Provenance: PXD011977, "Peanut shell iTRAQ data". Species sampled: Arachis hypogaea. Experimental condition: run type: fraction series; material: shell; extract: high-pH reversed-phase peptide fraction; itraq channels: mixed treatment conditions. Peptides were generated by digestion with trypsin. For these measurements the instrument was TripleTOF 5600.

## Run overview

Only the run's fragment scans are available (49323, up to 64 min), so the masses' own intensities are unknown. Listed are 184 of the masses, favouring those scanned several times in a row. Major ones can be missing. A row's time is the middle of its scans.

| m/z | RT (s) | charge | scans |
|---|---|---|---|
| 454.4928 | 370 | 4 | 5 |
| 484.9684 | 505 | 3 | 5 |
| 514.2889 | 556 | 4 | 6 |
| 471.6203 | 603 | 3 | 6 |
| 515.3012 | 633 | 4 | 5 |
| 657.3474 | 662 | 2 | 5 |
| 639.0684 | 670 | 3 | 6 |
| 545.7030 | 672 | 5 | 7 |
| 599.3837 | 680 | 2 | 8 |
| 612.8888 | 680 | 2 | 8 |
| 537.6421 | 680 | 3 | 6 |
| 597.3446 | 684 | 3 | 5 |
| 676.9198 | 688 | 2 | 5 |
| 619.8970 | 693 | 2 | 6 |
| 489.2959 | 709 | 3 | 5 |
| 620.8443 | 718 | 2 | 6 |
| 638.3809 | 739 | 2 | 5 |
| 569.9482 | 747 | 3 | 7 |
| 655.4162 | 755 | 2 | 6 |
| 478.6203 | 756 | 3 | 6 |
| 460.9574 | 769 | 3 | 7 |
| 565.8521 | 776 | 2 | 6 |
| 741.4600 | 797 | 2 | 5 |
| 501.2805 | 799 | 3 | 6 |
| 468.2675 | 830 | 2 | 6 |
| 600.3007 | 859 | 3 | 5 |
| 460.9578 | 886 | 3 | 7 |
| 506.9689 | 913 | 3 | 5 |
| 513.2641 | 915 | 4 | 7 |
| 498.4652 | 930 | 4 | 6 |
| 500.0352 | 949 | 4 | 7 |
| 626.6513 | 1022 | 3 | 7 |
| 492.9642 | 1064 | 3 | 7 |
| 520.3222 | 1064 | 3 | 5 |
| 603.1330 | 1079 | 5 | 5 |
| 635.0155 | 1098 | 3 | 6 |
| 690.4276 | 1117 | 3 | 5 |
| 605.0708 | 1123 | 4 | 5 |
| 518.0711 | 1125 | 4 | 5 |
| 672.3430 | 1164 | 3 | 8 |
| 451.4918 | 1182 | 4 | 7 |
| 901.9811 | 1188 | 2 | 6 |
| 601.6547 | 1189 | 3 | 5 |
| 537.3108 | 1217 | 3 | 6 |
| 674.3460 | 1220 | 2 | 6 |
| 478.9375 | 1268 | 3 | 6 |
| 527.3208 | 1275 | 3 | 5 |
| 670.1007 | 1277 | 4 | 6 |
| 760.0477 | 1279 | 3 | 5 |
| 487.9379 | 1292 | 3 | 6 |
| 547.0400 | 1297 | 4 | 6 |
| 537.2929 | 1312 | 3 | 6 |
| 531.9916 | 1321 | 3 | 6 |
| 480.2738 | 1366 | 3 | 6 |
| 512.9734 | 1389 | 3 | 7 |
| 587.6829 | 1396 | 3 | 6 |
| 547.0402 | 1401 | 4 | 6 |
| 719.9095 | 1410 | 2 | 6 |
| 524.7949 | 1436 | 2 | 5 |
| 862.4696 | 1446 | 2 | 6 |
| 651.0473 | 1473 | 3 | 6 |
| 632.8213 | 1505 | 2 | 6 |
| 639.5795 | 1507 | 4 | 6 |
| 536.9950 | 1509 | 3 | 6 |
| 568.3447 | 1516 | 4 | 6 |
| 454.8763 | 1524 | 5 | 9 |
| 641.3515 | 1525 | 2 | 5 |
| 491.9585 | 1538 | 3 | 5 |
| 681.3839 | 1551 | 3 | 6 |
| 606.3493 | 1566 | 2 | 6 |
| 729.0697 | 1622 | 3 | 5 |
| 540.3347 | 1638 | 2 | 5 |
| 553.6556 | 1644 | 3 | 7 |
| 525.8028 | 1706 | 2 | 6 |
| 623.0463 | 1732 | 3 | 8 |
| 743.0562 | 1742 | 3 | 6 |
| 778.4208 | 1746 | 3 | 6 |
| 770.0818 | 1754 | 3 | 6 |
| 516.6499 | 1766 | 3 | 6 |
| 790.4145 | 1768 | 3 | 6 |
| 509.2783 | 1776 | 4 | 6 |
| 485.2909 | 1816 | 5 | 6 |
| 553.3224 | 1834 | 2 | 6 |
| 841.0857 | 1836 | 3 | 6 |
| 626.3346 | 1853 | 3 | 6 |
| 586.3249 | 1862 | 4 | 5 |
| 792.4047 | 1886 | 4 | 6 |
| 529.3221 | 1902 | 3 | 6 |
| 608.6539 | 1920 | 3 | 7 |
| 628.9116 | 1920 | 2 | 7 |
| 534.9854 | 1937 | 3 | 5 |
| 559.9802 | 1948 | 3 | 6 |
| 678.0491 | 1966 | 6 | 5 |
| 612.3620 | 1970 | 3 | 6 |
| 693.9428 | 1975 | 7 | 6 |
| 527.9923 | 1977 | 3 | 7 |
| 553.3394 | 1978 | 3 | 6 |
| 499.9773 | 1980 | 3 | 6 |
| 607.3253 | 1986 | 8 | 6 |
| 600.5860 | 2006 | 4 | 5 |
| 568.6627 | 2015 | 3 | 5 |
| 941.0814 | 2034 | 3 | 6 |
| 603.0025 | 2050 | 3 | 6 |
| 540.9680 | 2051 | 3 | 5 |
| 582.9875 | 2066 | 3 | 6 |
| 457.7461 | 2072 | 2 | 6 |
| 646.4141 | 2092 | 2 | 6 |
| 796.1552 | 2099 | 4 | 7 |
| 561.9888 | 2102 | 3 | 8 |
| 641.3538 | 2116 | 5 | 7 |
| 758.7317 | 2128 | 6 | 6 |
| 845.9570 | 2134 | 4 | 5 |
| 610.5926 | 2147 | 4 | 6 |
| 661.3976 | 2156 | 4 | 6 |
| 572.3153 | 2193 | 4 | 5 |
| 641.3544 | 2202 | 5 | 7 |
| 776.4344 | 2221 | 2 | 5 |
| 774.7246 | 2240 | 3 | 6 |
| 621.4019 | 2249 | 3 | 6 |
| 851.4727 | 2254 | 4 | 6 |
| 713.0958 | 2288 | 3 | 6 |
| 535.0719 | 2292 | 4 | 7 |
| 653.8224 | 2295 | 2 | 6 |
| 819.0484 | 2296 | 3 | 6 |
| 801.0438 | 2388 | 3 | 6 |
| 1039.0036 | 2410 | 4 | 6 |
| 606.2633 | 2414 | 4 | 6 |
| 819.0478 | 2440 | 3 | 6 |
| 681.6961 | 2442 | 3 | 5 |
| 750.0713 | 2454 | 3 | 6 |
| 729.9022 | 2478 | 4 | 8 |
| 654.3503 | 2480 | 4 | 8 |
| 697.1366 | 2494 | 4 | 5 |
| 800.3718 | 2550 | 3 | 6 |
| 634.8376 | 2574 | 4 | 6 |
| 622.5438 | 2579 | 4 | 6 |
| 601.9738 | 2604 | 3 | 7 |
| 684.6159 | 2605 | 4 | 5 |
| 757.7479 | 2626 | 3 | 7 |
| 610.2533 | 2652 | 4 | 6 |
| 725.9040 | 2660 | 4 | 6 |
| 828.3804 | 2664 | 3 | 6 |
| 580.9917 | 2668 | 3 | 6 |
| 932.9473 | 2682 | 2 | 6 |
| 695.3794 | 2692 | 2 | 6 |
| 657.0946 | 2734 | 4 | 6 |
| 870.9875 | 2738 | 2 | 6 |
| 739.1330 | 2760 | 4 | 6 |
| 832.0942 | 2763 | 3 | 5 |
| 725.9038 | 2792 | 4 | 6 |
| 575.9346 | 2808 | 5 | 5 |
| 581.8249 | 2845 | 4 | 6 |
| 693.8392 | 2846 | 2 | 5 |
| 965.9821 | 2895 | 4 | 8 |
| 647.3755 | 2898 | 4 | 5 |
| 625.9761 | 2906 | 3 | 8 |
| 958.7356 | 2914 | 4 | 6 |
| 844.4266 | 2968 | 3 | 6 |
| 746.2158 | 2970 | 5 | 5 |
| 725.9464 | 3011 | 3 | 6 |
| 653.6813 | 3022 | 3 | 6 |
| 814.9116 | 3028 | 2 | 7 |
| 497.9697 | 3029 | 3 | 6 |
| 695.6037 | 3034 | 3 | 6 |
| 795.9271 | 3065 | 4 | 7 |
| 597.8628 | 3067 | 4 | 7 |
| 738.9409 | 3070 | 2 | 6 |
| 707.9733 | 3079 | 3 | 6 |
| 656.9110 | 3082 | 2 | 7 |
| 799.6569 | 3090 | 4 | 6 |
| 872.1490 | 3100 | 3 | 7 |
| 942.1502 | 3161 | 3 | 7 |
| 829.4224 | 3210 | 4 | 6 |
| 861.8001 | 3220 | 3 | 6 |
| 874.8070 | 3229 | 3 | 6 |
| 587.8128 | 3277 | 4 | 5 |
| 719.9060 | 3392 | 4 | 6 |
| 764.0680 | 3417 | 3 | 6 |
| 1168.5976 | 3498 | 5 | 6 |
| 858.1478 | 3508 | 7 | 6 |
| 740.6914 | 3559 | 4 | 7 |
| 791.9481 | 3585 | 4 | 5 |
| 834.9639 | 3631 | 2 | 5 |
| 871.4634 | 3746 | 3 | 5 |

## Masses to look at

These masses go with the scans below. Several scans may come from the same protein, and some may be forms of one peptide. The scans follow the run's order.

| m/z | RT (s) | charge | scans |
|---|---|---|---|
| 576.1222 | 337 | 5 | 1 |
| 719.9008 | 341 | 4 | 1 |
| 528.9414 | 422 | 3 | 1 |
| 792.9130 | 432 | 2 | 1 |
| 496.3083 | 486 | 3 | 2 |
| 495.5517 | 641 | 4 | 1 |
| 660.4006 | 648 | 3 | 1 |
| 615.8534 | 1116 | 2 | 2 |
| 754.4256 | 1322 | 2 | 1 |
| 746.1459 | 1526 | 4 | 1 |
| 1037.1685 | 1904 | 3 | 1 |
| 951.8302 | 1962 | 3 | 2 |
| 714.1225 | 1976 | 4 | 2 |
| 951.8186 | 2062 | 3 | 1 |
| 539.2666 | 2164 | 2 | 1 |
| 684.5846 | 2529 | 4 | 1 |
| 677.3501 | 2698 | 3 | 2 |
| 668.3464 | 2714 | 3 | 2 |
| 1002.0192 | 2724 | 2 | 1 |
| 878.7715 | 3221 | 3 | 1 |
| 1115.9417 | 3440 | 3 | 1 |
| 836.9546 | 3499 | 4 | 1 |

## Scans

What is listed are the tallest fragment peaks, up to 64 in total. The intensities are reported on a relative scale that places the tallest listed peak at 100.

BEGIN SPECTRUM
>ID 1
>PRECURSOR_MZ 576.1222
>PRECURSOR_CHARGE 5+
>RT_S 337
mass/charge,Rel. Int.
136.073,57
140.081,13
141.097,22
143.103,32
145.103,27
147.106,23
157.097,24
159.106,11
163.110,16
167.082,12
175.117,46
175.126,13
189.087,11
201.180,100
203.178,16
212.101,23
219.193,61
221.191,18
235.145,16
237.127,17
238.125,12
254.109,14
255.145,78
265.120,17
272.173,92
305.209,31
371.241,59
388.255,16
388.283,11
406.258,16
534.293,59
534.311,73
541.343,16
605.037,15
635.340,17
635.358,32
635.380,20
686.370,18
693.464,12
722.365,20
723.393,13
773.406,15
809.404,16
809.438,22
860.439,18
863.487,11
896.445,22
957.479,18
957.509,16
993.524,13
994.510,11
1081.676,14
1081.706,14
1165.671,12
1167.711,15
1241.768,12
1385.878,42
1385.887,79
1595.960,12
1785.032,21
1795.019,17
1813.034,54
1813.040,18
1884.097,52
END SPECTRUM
Peptide: (itraq8)-TK(itraq8)K(itraq8)DPNSEAPSSSTYVPR, high
From: a variant or close relative of Lipoxygenase (Ahy_A09g045487, A0A445BMH5)
What each peak is:
136.073 → Y immonium
175.117 → y_1
255.145 → y_2-NH3
272.173 → y_2
371.241 → y_3
406.258 → b_1
534.311 → y_4
635.358 → y_5
809.404 → y_7
896.445 → y_8
1385.887 → b_4
1795.019 → b_8-H2O
1813.040 → b_8
1884.097 → b_9

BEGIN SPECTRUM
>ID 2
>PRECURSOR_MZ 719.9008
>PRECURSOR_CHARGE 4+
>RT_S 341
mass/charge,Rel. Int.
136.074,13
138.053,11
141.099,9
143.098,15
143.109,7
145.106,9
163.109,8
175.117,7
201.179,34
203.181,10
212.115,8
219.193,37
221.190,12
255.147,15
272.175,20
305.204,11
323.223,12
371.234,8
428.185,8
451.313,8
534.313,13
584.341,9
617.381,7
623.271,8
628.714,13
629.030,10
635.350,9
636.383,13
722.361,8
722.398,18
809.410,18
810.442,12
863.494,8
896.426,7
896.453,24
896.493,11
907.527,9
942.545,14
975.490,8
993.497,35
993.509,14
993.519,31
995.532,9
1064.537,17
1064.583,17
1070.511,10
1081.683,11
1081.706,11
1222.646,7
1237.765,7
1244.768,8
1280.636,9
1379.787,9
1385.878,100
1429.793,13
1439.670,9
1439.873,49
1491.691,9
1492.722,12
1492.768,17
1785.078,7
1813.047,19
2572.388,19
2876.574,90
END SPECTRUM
The same neutral mass as scan 1, in a different charge state and at about the same time. Recurring here: scan 1's b_8, y_1, y_2, y_3, y_4, y_5, y_7 and y_8.
Peptide: (itraq8)-TK(itraq8)K(itraq8)DPNSEAPSSSTYVPR, high
From: a variant or close relative of Lipoxygenase (Ahy_A09g045487, A0A445BMH5)
What each peak is:
136.074 → Y immonium
175.117 → y_1
255.147 → y_2-NH3
272.175 → y_2
371.234 → y_3
534.313 → y_4
628.714 → b_9+++
635.350 → y_5
809.410 → y_7
896.453 → y_8
942.545 → b_9++
975.490 → y_9-H2O
993.497 → y_9
1064.537 → y_10
1280.636 → y_12
1385.878 → b_4
1491.691 → y_14
1813.047 → b_8
2876.574 → p

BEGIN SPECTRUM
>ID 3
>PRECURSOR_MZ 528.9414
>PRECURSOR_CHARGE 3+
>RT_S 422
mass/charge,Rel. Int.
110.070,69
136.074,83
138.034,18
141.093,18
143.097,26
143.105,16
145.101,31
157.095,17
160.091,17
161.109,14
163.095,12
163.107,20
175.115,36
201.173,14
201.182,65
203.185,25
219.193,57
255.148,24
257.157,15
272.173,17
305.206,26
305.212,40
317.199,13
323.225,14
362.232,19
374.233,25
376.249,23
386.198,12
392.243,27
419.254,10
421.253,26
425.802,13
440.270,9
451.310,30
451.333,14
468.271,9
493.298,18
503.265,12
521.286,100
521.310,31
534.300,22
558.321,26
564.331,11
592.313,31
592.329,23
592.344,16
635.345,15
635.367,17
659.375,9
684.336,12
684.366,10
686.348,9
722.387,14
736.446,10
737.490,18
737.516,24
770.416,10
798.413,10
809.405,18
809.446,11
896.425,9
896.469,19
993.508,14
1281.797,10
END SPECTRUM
Against scan 2, this peptide measures about 1291.77 Da lighter. Shared peaks include scan 2's y_2, y_4, y_5, y_7 and y_9. Shifted by that mass: scan 2's b_8 to 521.286 (b_2 here).
Peptide: (itraq8)-SEAPSSSTYVPR, high
From: Lipoxygenase (Ahy_A09g045487, A0A445BMH5)
What each peak is:
136.074 → Y immonium
255.148 → y_2-NH3
272.173 → y_2
305.212 → tag ion
392.243 → b_1
493.298 → a_2
521.286 → b_2
534.300 → y_4
564.331 → a_3
592.329 → b_3
635.345 → y_5
722.387 → y_6
809.405 → y_7
993.508 → y_9

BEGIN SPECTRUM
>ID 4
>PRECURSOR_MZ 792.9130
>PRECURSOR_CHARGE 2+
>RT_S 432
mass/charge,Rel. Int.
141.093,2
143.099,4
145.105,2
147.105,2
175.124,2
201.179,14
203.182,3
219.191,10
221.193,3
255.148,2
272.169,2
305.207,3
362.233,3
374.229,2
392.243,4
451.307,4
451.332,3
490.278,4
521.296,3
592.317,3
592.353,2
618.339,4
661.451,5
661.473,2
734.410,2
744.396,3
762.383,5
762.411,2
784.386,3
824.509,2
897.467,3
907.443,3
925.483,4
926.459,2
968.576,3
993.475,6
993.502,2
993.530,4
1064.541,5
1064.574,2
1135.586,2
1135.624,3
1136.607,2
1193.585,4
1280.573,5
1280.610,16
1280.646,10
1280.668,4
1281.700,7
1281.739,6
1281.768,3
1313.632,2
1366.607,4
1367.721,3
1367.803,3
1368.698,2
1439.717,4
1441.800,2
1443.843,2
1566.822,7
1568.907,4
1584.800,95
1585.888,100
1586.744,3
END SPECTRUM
Same neutral mass as scan 3, in a different charge state and at about the same time. Shared peaks include that scan's b_1, b_2, b_3, y_2 and y_9.
Peptide: (itraq8)-SEAPSSSTYVPR, fairly high
From: Lipoxygenase (Ahy_A09g045487, A0A445BMH5)
What each peak is:
255.148 → y_2-NH3
272.169 → y_2
392.243 → b_1
521.296 → b_2
592.317 → b_3
784.386 → p-NH3++
993.502 → y_9
1064.541 → y_10
1193.585 → y_11
1313.632 → b_10

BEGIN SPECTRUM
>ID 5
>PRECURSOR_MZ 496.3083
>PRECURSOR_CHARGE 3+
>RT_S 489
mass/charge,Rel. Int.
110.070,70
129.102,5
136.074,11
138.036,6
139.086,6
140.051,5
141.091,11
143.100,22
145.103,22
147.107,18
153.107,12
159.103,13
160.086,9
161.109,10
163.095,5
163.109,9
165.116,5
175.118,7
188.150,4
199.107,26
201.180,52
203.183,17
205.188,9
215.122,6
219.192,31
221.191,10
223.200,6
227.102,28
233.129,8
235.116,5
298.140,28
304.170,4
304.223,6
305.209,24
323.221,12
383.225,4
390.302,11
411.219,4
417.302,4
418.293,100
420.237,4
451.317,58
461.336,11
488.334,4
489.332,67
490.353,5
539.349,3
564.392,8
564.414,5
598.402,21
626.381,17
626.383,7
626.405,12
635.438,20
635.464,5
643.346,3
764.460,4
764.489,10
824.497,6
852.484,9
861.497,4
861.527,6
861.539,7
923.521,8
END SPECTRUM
Peptide: (itraq8)-LAHPEAIK(itraq8), high
From: Polyribonucleotide nucleotidyltransferase 2, mitochondrial (Ahy_B05g074516, A0A444YZ41)
What each peak is:
110.070 → H immonium
199.107 → internal PE-CO
227.102 → internal PE
235.116 → internal HP
298.140 → internal PEA
305.209 → tag ion
390.302 → a_1
411.219 → internal PEAI
418.293 → b_1
451.317 → y_1
461.336 → a_2
489.332 → b_2
564.392 → y_2
598.402 → a_3
626.383 → b_3
635.438 → y_3
764.489 → y_4
852.484 → b_5
861.539 → y_5
923.521 → b_6

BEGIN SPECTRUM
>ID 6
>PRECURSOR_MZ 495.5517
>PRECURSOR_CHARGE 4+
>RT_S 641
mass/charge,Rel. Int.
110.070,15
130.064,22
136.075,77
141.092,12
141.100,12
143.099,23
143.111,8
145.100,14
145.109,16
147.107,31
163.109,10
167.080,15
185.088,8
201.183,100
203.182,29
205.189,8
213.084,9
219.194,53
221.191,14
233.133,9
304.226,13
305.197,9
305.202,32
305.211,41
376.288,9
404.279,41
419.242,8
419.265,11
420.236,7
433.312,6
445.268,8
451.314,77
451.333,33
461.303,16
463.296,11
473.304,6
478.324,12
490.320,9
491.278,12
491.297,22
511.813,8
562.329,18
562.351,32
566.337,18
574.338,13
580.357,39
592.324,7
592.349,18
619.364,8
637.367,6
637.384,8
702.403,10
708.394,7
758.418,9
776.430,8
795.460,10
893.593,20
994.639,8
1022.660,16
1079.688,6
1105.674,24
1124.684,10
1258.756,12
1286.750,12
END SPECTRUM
Peptide: (itraq8)-VGK(itraq8)ETYLEK(itraq8), high
From: Lipoxygenase (Ahy_A09g045487, A0A445BMH5)
What each peak is:
136.075 → Y immonium
305.211 → tag ion
376.288 → a_1
404.279 → b_1
420.236 → y_4-NH3++
433.312 → a_2
451.314 → y_1
461.303 → b_2
491.297 → p-NH3++++
562.351 → b_5++
580.357 → y_2
893.593 → b_3
994.639 → a_4
1022.660 → b_4
1105.674 → b_5-H2O
1258.756 → a_6
1286.750 → b_6

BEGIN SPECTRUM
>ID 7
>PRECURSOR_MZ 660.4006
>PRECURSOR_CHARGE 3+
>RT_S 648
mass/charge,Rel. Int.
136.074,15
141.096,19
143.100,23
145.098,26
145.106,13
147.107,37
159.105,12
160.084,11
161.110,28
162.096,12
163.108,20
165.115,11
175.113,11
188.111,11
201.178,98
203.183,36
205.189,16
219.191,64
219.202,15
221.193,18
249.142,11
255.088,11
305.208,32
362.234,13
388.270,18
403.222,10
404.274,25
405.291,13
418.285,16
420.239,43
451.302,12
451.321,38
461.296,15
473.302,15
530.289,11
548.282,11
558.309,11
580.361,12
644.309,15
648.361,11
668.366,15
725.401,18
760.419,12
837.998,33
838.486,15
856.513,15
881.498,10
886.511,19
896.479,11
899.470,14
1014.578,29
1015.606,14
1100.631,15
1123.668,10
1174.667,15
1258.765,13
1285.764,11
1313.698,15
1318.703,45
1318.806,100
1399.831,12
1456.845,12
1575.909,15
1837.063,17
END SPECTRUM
Same neutral mass as scan 6, at another charge and at about the same time. The peaks in common include scan 6's b_1, b_2, y_1 and y_2.
Peptide: (itraq8)-VGK(itraq8)ETYLEK(itraq8), high
From: Lipoxygenase (Ahy_A09g045487, A0A445BMH5)
What each peak is:
136.074 → Y immonium
305.208 → tag ion
404.274 → b_1
420.239 → y_4-NH3++
451.321 → y_1
461.296 → b_2
580.361 → y_2
838.486 → y_4-H2O
856.513 → y_4
1123.668 → b_5
1399.831 → b_7
1575.909 → y_8

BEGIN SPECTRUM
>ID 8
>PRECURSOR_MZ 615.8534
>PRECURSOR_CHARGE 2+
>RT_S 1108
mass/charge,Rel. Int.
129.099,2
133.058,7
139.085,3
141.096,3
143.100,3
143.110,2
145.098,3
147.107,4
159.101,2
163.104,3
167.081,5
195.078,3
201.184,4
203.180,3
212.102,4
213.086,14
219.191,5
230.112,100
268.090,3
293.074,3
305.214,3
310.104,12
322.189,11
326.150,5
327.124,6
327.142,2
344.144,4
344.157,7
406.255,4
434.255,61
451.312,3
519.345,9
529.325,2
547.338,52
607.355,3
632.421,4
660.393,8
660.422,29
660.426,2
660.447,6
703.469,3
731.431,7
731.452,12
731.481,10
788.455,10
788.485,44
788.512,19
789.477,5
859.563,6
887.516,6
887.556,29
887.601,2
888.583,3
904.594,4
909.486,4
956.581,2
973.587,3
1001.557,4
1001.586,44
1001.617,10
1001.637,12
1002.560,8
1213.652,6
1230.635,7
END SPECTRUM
Peptide: (itraq8)-EIIAGVNPN, high
From: Lipoxygenase (Ahy_A09g045487, A0A445BMH5)
What each peak is:
133.058 → y_1
212.102 → y_2-H2O
213.086 → y_2-NH3
230.112 → y_2
305.214 → tag ion
327.124 → y_3-NH3
344.157 → y_3
406.255 → a_1
434.255 → b_1
519.345 → a_2
529.325 → b_2-H2O
547.338 → b_2
632.421 → a_3
660.422 → b_3
703.469 → a_4
731.452 → b_4
788.485 → b_5
887.556 → b_6
1001.586 → b_7

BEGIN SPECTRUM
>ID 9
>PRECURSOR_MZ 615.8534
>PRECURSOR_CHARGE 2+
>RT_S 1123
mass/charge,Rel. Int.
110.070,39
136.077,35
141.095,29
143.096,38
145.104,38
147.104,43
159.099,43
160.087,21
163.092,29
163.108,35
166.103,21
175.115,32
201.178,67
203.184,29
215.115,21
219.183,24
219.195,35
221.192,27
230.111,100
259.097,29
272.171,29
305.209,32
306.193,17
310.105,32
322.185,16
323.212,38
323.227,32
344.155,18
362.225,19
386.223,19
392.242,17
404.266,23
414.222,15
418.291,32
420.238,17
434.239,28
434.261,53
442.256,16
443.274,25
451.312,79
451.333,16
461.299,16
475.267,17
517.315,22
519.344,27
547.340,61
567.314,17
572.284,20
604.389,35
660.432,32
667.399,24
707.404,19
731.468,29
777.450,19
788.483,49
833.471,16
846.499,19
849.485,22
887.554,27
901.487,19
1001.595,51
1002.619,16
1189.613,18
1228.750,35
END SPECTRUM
The same precursor as scan 8 and at about the same time. Shared peaks include scan 8's b_2, b_3, b_4, b_5, b_6, b_7, y_2 and y_3.
Peptide: (itraq8)-EIIAGVNPN, high
From: Lipoxygenase (Ahy_A09g045487, A0A445BMH5)
What each peak is:
230.111 → y_2
344.155 → y_3
434.261 → b_1
519.344 → a_2
547.340 → b_2
660.432 → b_3
731.468 → b_4
788.483 → b_5
887.554 → b_6
1001.595 → b_7

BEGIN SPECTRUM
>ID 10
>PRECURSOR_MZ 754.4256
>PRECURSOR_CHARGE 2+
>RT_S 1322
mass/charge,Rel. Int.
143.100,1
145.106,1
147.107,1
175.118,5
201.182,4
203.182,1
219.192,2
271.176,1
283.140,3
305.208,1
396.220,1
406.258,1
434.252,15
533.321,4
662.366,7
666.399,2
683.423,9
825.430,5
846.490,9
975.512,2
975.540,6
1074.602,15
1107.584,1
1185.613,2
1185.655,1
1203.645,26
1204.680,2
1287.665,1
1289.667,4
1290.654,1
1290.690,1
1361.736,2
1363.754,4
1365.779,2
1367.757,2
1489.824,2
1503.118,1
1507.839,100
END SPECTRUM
Peptide: (itraq8)-EVEYPGQILR, high
From: 23 kDa subunit of oxygen evolving system of photosystem II (Ahy_A07g035371, A0A445CDV1)
What each peak is:
175.118 → y_1
271.176 → y_2-NH3
283.140 → internal PGQ
406.258 → a_1
434.252 → b_1
533.321 → b_2
662.366 → b_3
666.399 → y_6-NH3
683.423 → y_6
825.430 → b_4
846.490 → y_7
975.512 → y_8
1074.602 → y_9
1107.584 → b_7
1507.839 → p

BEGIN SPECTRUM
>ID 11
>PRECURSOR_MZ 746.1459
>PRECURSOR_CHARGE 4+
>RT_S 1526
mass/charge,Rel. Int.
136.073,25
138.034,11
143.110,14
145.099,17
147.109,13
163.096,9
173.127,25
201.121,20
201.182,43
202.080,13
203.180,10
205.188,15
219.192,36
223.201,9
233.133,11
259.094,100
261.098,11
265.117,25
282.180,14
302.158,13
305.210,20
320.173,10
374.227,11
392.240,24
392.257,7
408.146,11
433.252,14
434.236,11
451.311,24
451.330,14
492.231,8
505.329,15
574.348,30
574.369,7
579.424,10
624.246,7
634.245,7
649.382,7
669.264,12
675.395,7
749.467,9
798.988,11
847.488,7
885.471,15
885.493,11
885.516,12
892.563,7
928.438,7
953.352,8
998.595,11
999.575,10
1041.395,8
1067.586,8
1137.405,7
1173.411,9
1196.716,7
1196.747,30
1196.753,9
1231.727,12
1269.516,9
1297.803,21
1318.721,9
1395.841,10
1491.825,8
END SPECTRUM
Peptide: YEDNFDSTSNLVVTVTPTDK(itraq8)K(itraq8), medium
From: 23 kDa subunit of oxygen evolving system of photosystem II (Ahy_A07g035371, A0A445CDV1), if the peptide is right
What each peak is:
136.073 → Y immonium
265.117 → a_2
408.146 → b_3
451.311 → y_1
669.264 → b_5
749.467 → y_8++
798.988 → y_9++
1041.395 → b_9-H2O
1173.411 → b_10
1196.747 → y_5
1297.803 → y_6

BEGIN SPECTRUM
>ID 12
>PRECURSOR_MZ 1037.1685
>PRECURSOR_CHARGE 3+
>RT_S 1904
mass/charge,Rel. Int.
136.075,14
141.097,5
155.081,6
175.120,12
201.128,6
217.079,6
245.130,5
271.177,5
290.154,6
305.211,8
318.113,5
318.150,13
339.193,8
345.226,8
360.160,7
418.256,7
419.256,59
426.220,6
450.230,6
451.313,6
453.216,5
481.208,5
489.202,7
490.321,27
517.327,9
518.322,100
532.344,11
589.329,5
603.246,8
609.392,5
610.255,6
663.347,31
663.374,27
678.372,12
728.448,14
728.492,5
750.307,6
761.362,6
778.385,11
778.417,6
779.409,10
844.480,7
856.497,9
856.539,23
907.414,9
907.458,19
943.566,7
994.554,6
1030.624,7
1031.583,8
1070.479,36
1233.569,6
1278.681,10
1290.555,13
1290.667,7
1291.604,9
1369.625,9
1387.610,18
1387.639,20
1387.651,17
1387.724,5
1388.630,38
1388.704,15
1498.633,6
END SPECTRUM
Peptide: (itraq8)-NVPLQSSM(ox)TVTDEPGYYEDGNFGIR, high
From: Xaa-Pro aminopeptidase P (Ahy_B05g079414, A0A444Z9S5)
What each peak is:
136.075 → Y immonium
155.081 → internal PG
175.120 → y_1
271.177 → y_2-NH3
305.211 → tag ion
345.226 → y_3
419.256 → b_1
481.208 → internal PGYY
490.321 → a_2
518.322 → b_2
610.255 → internal PGYYE
663.347 → y_6
728.448 → b_4
761.362 → y_7-NH3
778.385 → y_7
907.414 → y_8
943.566 → b_6
1070.479 → y_9
1233.569 → y_10
1278.681 → b_9
1290.555 → y_11
1369.625 → y_12-H2O
1387.639 → y_12
1498.633 → y_13-H2O

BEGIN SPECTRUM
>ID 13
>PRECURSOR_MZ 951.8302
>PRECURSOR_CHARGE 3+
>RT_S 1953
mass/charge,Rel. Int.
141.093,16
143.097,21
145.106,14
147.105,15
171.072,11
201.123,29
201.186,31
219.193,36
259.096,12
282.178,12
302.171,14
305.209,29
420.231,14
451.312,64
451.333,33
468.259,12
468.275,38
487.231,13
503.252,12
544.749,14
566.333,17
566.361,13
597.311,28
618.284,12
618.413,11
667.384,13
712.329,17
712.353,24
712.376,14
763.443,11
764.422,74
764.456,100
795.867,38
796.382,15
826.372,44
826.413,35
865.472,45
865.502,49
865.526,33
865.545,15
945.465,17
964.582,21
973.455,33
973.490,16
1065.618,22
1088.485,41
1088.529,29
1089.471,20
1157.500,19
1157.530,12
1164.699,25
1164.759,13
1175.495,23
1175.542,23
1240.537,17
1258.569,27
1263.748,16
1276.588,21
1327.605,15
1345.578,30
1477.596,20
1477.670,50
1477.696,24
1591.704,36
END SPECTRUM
Peptide: (itraq8)-YEDNFDSTSNLVVTVTPTDK(itraq8), high
From: 23 kDa subunit of oxygen evolving system of photosystem II (Ahy_A07g035371, A0A445CDV1)
What each peak is:
302.171 → internal TVT
451.312 → y_1
468.275 → b_1
597.311 → b_2
667.384 → y_3
712.353 → b_3
764.456 → y_4
826.372 → b_4
865.502 → y_5
945.465 → a_5
973.455 → b_5
1065.618 → y_7
1088.485 → b_6
1157.500 → b_7-H2O
1164.699 → y_8
1175.495 → b_7
1258.569 → b_8-H2O
1263.748 → y_9
1276.588 → b_8
1345.578 → b_9-H2O

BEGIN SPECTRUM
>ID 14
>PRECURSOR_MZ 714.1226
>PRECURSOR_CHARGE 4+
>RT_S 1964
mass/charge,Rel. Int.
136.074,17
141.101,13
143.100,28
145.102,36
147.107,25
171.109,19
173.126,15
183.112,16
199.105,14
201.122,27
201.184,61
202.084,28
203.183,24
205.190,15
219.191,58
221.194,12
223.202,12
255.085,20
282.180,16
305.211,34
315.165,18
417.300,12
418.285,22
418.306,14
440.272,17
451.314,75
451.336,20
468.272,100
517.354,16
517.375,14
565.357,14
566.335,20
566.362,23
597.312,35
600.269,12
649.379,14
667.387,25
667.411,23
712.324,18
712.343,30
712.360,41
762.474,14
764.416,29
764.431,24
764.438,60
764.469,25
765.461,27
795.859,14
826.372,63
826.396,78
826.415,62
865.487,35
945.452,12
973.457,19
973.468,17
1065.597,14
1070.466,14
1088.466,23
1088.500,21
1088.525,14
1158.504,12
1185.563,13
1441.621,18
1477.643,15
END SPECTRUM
Same neutral mass as scan 13, at another charge and at about the same time. Recurring here: scan 13's b_4, b_5, b_6, y_1, y_3, y_4, y_5 and y_7.
Peptide: (itraq8)-YEDNFDSTSNLVVTVTPTDK(itraq8), high
From: 23 kDa subunit of oxygen evolving system of photosystem II (Ahy_A07g035371, A0A445CDV1)
What each peak is:
136.074 → Y immonium
305.211 → tag ion
315.165 → internal SNL
440.272 → a_1
451.314 → y_1
468.272 → b_1
566.335 → y_2
597.312 → b_2
649.379 → y_3-H2O
667.387 → y_3
712.343 → b_3
764.438 → y_4
826.372 → b_4
865.487 → y_5
945.452 → a_5
973.457 → b_5
1065.597 → y_7
1070.466 → b_6-H2O
1088.466 → b_6
1477.643 → b_10

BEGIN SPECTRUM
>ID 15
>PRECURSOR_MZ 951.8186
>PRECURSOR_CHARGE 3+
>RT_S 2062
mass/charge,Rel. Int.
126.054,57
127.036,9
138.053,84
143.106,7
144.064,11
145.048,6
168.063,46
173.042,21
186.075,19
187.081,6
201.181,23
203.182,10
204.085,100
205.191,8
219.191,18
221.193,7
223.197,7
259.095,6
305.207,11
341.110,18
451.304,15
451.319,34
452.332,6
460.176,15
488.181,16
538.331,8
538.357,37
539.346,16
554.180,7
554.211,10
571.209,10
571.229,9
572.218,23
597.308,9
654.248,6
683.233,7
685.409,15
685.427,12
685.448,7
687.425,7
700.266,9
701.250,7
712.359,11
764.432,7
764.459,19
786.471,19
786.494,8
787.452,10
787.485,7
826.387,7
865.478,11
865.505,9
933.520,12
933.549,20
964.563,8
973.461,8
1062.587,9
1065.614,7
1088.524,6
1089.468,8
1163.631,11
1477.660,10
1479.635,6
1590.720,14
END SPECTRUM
The same neutral mass as scan 14, at another charge, but 2 min later. The peaks in common include scan 14's b_2, b_3, b_4, b_5, b_10, y_1, y_5 and y_7.
Peptide: (itraq8)-YEDNFDSTSNLVVTVTPTDK(itraq8), fairly high
From: 23 kDa subunit of oxygen evolving system of photosystem II (Ahy_A07g035371, A0A445CDV1)
What each peak is:
451.319 → y_1
597.308 → b_2
712.359 → b_3
764.459 → y_4
826.387 → b_4
865.505 → y_5
964.563 → y_6
973.461 → b_5
1065.614 → y_7
1477.660 → b_10
1590.720 → b_11

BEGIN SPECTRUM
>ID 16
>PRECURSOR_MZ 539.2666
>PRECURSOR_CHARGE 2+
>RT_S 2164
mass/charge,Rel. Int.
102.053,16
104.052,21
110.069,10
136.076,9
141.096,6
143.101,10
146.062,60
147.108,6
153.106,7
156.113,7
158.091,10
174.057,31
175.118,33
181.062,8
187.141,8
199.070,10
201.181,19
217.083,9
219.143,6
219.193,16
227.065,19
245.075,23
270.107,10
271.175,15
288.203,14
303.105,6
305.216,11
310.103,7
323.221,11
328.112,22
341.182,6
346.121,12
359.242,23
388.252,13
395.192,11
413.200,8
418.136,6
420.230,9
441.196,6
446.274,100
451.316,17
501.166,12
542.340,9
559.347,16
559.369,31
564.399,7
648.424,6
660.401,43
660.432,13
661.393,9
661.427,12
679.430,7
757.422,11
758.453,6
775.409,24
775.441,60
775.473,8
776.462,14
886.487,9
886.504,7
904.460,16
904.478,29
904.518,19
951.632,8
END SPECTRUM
Peptide: (ac)-MEDTLSALR, high
From: Xaa-Pro aminopeptidase P (Ahy_B05g079414, A0A444Z9S5)
What each peak is:
104.052 → M immonium
146.062 → a_1
158.091 → y_1-NH3
174.057 → b_1
175.118 → y_1
199.070 → internal DT-H2O
217.083 → internal DT
271.175 → y_2-NH3
288.203 → y_2
303.105 → b_2
359.242 → y_3
418.136 → b_3
446.274 → y_4
501.166 → b_4-H2O
542.340 → y_5-NH3
559.347 → y_5
660.401 → y_6
757.422 → y_7-H2O
775.441 → y_7
904.478 → y_8

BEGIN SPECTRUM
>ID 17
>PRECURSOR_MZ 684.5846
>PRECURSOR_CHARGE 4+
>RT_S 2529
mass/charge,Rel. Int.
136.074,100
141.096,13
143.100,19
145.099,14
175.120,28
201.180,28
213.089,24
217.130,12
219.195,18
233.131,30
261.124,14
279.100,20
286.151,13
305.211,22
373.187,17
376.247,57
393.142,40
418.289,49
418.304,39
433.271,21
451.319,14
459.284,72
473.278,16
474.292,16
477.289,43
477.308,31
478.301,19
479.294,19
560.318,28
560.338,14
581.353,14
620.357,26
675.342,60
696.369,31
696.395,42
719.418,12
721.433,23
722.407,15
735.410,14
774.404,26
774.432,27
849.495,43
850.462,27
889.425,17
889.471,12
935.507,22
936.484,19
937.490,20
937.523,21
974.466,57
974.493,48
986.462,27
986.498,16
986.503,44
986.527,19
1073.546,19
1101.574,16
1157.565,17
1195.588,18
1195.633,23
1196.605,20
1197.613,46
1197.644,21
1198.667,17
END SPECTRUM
Peptide: (itraq8)-IYDYDVYNDLGNPDVDNSLAR, high
From: Lipoxygenase (Ahy_A09g045487, A0A445BMH5)
What each peak is:
136.074 → Y immonium
175.120 → y_1
305.211 → tag ion
393.142 → internal YND
418.304 → b_1
560.318 → y_5
581.353 → b_2
675.342 → y_6
696.395 → b_3
774.404 → y_7
889.425 → y_8
974.466 → b_5
986.498 → y_9
1073.546 → b_6
1157.565 → y_11

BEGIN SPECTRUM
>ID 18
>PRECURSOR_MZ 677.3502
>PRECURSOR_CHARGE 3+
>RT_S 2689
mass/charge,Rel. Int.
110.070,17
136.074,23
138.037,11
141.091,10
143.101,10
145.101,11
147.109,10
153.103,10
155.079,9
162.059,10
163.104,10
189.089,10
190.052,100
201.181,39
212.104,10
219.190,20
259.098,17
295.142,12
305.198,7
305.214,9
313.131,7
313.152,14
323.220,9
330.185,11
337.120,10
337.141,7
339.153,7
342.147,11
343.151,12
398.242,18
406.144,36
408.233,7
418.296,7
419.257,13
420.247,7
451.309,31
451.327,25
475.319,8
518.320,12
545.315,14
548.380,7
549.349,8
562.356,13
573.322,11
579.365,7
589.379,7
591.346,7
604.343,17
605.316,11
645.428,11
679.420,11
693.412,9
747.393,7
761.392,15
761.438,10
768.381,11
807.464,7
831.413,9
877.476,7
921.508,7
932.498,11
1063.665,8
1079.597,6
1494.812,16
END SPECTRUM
Peptide: (ac)-M(ox)FSIPGTGIFNNNQK(itraq8), high
From: Lipoxygenase (Ahy_A09g045487, A0A445BMH5)
What each peak is:
162.059 → a_1
190.052 → b_1
305.214 → tag ion
337.120 → b_2
406.144 → b_3-H2O
451.327 → y_1
562.356 → y_2-NH3
579.365 → y_2
693.412 → y_3
747.393 → y_11++
807.464 → y_4
921.508 → y_5

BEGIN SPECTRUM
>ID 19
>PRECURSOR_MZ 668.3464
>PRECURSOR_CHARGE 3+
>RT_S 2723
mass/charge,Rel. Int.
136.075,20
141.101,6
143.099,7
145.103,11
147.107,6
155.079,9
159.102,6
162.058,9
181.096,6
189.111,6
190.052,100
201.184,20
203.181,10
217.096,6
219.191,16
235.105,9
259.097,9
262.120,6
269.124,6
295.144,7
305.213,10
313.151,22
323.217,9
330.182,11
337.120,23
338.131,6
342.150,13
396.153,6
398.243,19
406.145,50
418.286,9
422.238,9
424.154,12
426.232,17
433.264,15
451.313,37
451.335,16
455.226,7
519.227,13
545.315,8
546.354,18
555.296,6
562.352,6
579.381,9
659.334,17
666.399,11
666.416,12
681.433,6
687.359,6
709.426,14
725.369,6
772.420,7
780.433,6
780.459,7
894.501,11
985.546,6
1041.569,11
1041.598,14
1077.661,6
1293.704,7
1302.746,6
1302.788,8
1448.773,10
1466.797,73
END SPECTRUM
Peptide: (ac)-M(ox)FSIPGTGIFNNSQK(itraq8), high
From: a variant or close relative of Lipoxygenase (Ahy_A09g045487, A0A445BMH5)
What each peak is:
162.058 → a_1
190.052 → b_1
262.120 → internal FN
305.213 → tag ion
313.151 → internal PGTG
337.120 → b_2
396.153 → a_3
406.145 → b_3-H2O
424.154 → b_3
451.313 → y_1
519.227 → b_4-H2O
562.352 → y_2-NH3
579.381 → y_2
666.416 → y_3
780.459 → y_4
894.501 → y_5
1041.569 → y_6
1448.773 → y_11-H2O
1466.797 → y_11

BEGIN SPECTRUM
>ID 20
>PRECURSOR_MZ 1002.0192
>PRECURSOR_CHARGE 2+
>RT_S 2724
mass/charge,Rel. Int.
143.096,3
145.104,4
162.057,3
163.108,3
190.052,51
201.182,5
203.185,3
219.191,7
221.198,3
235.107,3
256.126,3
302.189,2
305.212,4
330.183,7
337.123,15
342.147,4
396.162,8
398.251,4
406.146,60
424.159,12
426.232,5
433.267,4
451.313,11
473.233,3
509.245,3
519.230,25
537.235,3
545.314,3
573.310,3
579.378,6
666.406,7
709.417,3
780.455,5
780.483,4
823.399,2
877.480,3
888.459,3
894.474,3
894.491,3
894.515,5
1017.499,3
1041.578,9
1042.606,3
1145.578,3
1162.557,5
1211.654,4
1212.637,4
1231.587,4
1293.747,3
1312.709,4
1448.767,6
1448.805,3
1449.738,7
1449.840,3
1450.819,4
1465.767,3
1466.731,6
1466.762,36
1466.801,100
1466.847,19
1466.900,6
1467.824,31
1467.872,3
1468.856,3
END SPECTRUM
Same neutral mass as scan 19, in a different charge state and at about the same time. The peaks in common include that scan's b_3, y_1, y_2, y_3, y_4, y_5, y_6 and y_11.
Peptide: (ac)-M(ox)FSIPGTGIFNNSQK(itraq8), high
From: a variant or close relative of Lipoxygenase (Ahy_A09g045487, A0A445BMH5)
What each peak is:
162.057 → a_1
190.052 → b_1
235.107 → internal FS
256.126 → internal PGT
305.212 → tag ion
337.123 → b_2
396.162 → a_3
406.146 → b_3-H2O
424.159 → b_3
426.232 → internal PGTGI
451.313 → y_1
519.230 → b_4-H2O
537.235 → b_4
579.378 → y_2
666.406 → y_3
780.455 → y_4
877.480 → y_5-NH3
894.491 → y_5
1041.578 → y_6
1211.654 → y_8
1312.709 → y_9
1448.767 → y_11-H2O
1449.738 → y_11-NH3
1466.801 → y_11

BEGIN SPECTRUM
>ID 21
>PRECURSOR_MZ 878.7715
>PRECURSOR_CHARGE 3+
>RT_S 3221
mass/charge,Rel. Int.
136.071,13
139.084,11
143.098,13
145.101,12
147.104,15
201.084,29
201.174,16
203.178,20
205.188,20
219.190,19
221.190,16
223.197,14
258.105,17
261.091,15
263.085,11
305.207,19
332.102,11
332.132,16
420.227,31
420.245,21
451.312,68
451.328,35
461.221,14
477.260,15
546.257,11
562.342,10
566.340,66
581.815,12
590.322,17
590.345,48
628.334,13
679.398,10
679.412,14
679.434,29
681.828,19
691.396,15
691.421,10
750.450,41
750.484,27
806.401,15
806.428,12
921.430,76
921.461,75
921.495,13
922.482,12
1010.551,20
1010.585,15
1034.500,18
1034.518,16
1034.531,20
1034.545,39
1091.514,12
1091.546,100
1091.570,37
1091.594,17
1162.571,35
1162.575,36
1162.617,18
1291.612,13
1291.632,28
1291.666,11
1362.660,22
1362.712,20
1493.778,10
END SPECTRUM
Peptide: (itraq8)-DGLTDDLGAEAMMMEALDK(itraq8), high
From: ATP synthase 24 kDa subunit, mitochondrial (Ahy_A03g011981, A0A445DS79)
What each peak is:
420.245 → b_1
451.312 → y_1
477.260 → b_2
562.342 → a_3
566.340 → y_2
590.345 → b_3
679.434 → y_3
691.396 → b_4
806.428 → b_5
921.461 → b_6
1010.551 → y_6
1034.531 → b_7
1091.546 → b_8
1162.575 → b_9
1291.632 → b_10
1362.660 → b_11

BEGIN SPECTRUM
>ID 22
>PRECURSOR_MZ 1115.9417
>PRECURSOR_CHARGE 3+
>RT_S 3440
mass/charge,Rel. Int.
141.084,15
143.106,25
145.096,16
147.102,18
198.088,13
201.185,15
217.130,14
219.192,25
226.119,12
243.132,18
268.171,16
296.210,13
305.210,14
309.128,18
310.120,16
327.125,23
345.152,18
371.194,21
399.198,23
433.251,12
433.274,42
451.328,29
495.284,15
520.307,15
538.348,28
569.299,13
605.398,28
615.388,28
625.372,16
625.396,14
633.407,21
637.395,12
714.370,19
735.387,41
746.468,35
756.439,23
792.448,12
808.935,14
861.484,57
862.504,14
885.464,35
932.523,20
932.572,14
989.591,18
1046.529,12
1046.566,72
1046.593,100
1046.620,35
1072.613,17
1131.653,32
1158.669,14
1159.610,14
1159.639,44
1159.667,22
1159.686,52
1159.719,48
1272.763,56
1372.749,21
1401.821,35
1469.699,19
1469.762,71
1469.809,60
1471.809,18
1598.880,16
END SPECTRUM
Peptide: (itraq8)-QSLIN(deam)AGGIIEQSFLPGPFSVEMSSK(itraq8), fairly high
From: Lipoxygenase (Ahy_A09g045487, A0A445BMH5)
What each peak is:
305.210 → tag ion
371.194 → internal IEQ
433.274 → b_1
520.307 → b_2
538.348 → y_2
605.398 → a_3
615.388 → b_3-H2O
625.372 → y_3
735.387 → y_11++
746.468 → b_4
861.484 → b_5
885.464 → y_5
932.523 → b_6
1046.566 → b_8
1159.667 → b_9
1272.763 → b_10
1469.762 → y_11
1598.880 → b_13-H2O

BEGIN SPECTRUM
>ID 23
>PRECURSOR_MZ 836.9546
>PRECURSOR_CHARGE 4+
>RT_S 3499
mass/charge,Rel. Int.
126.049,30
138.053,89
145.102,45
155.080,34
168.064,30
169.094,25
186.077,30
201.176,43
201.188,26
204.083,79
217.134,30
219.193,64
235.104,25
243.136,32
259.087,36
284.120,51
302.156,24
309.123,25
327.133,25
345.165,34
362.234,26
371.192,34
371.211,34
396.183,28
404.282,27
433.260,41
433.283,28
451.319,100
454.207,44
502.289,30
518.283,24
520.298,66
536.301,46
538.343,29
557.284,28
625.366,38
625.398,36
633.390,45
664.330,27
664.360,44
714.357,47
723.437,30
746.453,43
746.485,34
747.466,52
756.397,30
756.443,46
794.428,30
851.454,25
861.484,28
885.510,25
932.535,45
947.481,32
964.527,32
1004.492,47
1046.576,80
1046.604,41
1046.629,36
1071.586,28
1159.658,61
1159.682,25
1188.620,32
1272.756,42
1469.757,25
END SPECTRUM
Compared with scan 22, the neutral mass is about 1.01 Da lighter. The peaks in common include that scan's b_2, b_4, y_2 and y_11.
Peptide: (itraq8)-QSLINAGGIIEQSFLPGPFSVEMSSK(itraq8), fairly high
From: Lipoxygenase (Ahy_A09g045487, A0A445BMH5)
What each peak is:
451.319 → y_1
502.289 → b_2-H2O
520.298 → b_2
538.343 → y_2
633.390 → b_3
746.485 → b_4
1071.586 → y_7
1469.757 → y_11

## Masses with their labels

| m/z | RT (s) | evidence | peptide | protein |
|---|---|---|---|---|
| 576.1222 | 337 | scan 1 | (itraq8)-TK(itraq8)K(itraq8)DPNSEAPSSSTYVPR | a variant or close relative of Lipoxygenase (A0A445BMH5) |
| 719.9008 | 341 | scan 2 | (itraq8)-TK(itraq8)K(itraq8)DPNSEAPSSSTYVPR | a variant or close relative of Lipoxygenase (A0A445BMH5) |
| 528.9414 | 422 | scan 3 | (itraq8)-SEAPSSSTYVPR | Lipoxygenase (A0A445BMH5) |
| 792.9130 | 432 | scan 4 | (itraq8)-SEAPSSSTYVPR | Lipoxygenase (A0A445BMH5) |
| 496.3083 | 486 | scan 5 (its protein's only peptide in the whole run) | (itraq8)-LAHPEAIK(itraq8) | Polyribonucleotide nucleotidyltransferase 2, mitochondrial (A0A444YZ41) (rests on one peptide) |
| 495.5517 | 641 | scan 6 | (itraq8)-VGK(itraq8)ETYLEK(itraq8) | Lipoxygenase (A0A445BMH5) |
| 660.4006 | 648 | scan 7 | (itraq8)-VGK(itraq8)ETYLEK(itraq8) | Lipoxygenase (A0A445BMH5) |
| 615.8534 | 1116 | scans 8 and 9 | (itraq8)-EIIAGVNPN | Lipoxygenase (A0A445BMH5) |
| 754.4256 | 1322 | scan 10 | (itraq8)-EVEYPGQILR | 23 kDa subunit of oxygen evolving system of photosystem II (A0A445CDV1) |
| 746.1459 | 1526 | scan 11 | YEDNFDSTSNLVVTVTPTDK(itraq8)K(itraq8) (uncertain) | 23 kDa subunit of oxygen evolving system of photosystem II (A0A445CDV1), if the peptide is right |
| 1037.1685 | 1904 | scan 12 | (itraq8)-NVPLQSSM(ox)TVTDEPGYYEDGNFGIR | Xaa-Pro aminopeptidase P (A0A444Z9S5) |
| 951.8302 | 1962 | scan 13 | (itraq8)-YEDNFDSTSNLVVTVTPTDK(itraq8) | 23 kDa subunit of oxygen evolving system of photosystem II (A0A445CDV1) |
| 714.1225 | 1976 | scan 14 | (itraq8)-YEDNFDSTSNLVVTVTPTDK(itraq8) | 23 kDa subunit of oxygen evolving system of photosystem II (A0A445CDV1) |
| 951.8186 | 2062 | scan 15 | (itraq8)-YEDNFDSTSNLVVTVTPTDK(itraq8) | 23 kDa subunit of oxygen evolving system of photosystem II (A0A445CDV1) |
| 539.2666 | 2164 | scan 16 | (ac)-MEDTLSALR | Xaa-Pro aminopeptidase P (A0A444Z9S5) |
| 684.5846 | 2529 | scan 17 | (itraq8)-IYDYDVYNDLGNPDVDNSLAR | Lipoxygenase (A0A445BMH5) |
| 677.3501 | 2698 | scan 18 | (ac)-M(ox)FSIPGTGIFNNNQK(itraq8) | Lipoxygenase (A0A445BMH5) |
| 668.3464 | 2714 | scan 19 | (ac)-M(ox)FSIPGTGIFNNSQK(itraq8) | a variant or close relative of Lipoxygenase (A0A445BMH5) |
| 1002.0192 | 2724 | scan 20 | (ac)-M(ox)FSIPGTGIFNNSQK(itraq8) | a variant or close relative of Lipoxygenase (A0A445BMH5) |
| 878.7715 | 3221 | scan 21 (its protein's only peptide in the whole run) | (itraq8)-DGLTDDLGAEAMMMEALDK(itraq8) | ATP synthase 24 kDa subunit, mitochondrial (A0A445DS79) (rests on one peptide) |
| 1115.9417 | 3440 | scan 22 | (itraq8)-QSLIN(deam)AGGIIEQSFLPGPFSVEMSSK(itraq8) | Lipoxygenase (A0A445BMH5) |
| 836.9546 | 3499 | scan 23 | (itraq8)-QSLINAGGIIEQSFLPGPFSVEMSSK(itraq8) | Lipoxygenase (A0A445BMH5) |

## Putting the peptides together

- Scans 1, 2, 3, 4, 6, 7, 8, 9, 17, 18, 19, 20, 22 and 23: 8 peptides of Lipoxygenase (Ahy_A09g045487, A0A445BMH5) or of its close relatives.
- Scans 10, 13, 14 and 15: 2 peptides of 23 kDa subunit of oxygen evolving system of photosystem II (Ahy_A07g035371, A0A445CDV1). These scans cover residues 89-118 of its 236 residues. Scan 11 may belong here too.
- Scans 12 and 16: 2 peptides of Xaa-Pro aminopeptidase P (Ahy_B05g079414, A0A444Z9S5). These scans cover residues 1-9 and 573-597 of its 679 residues.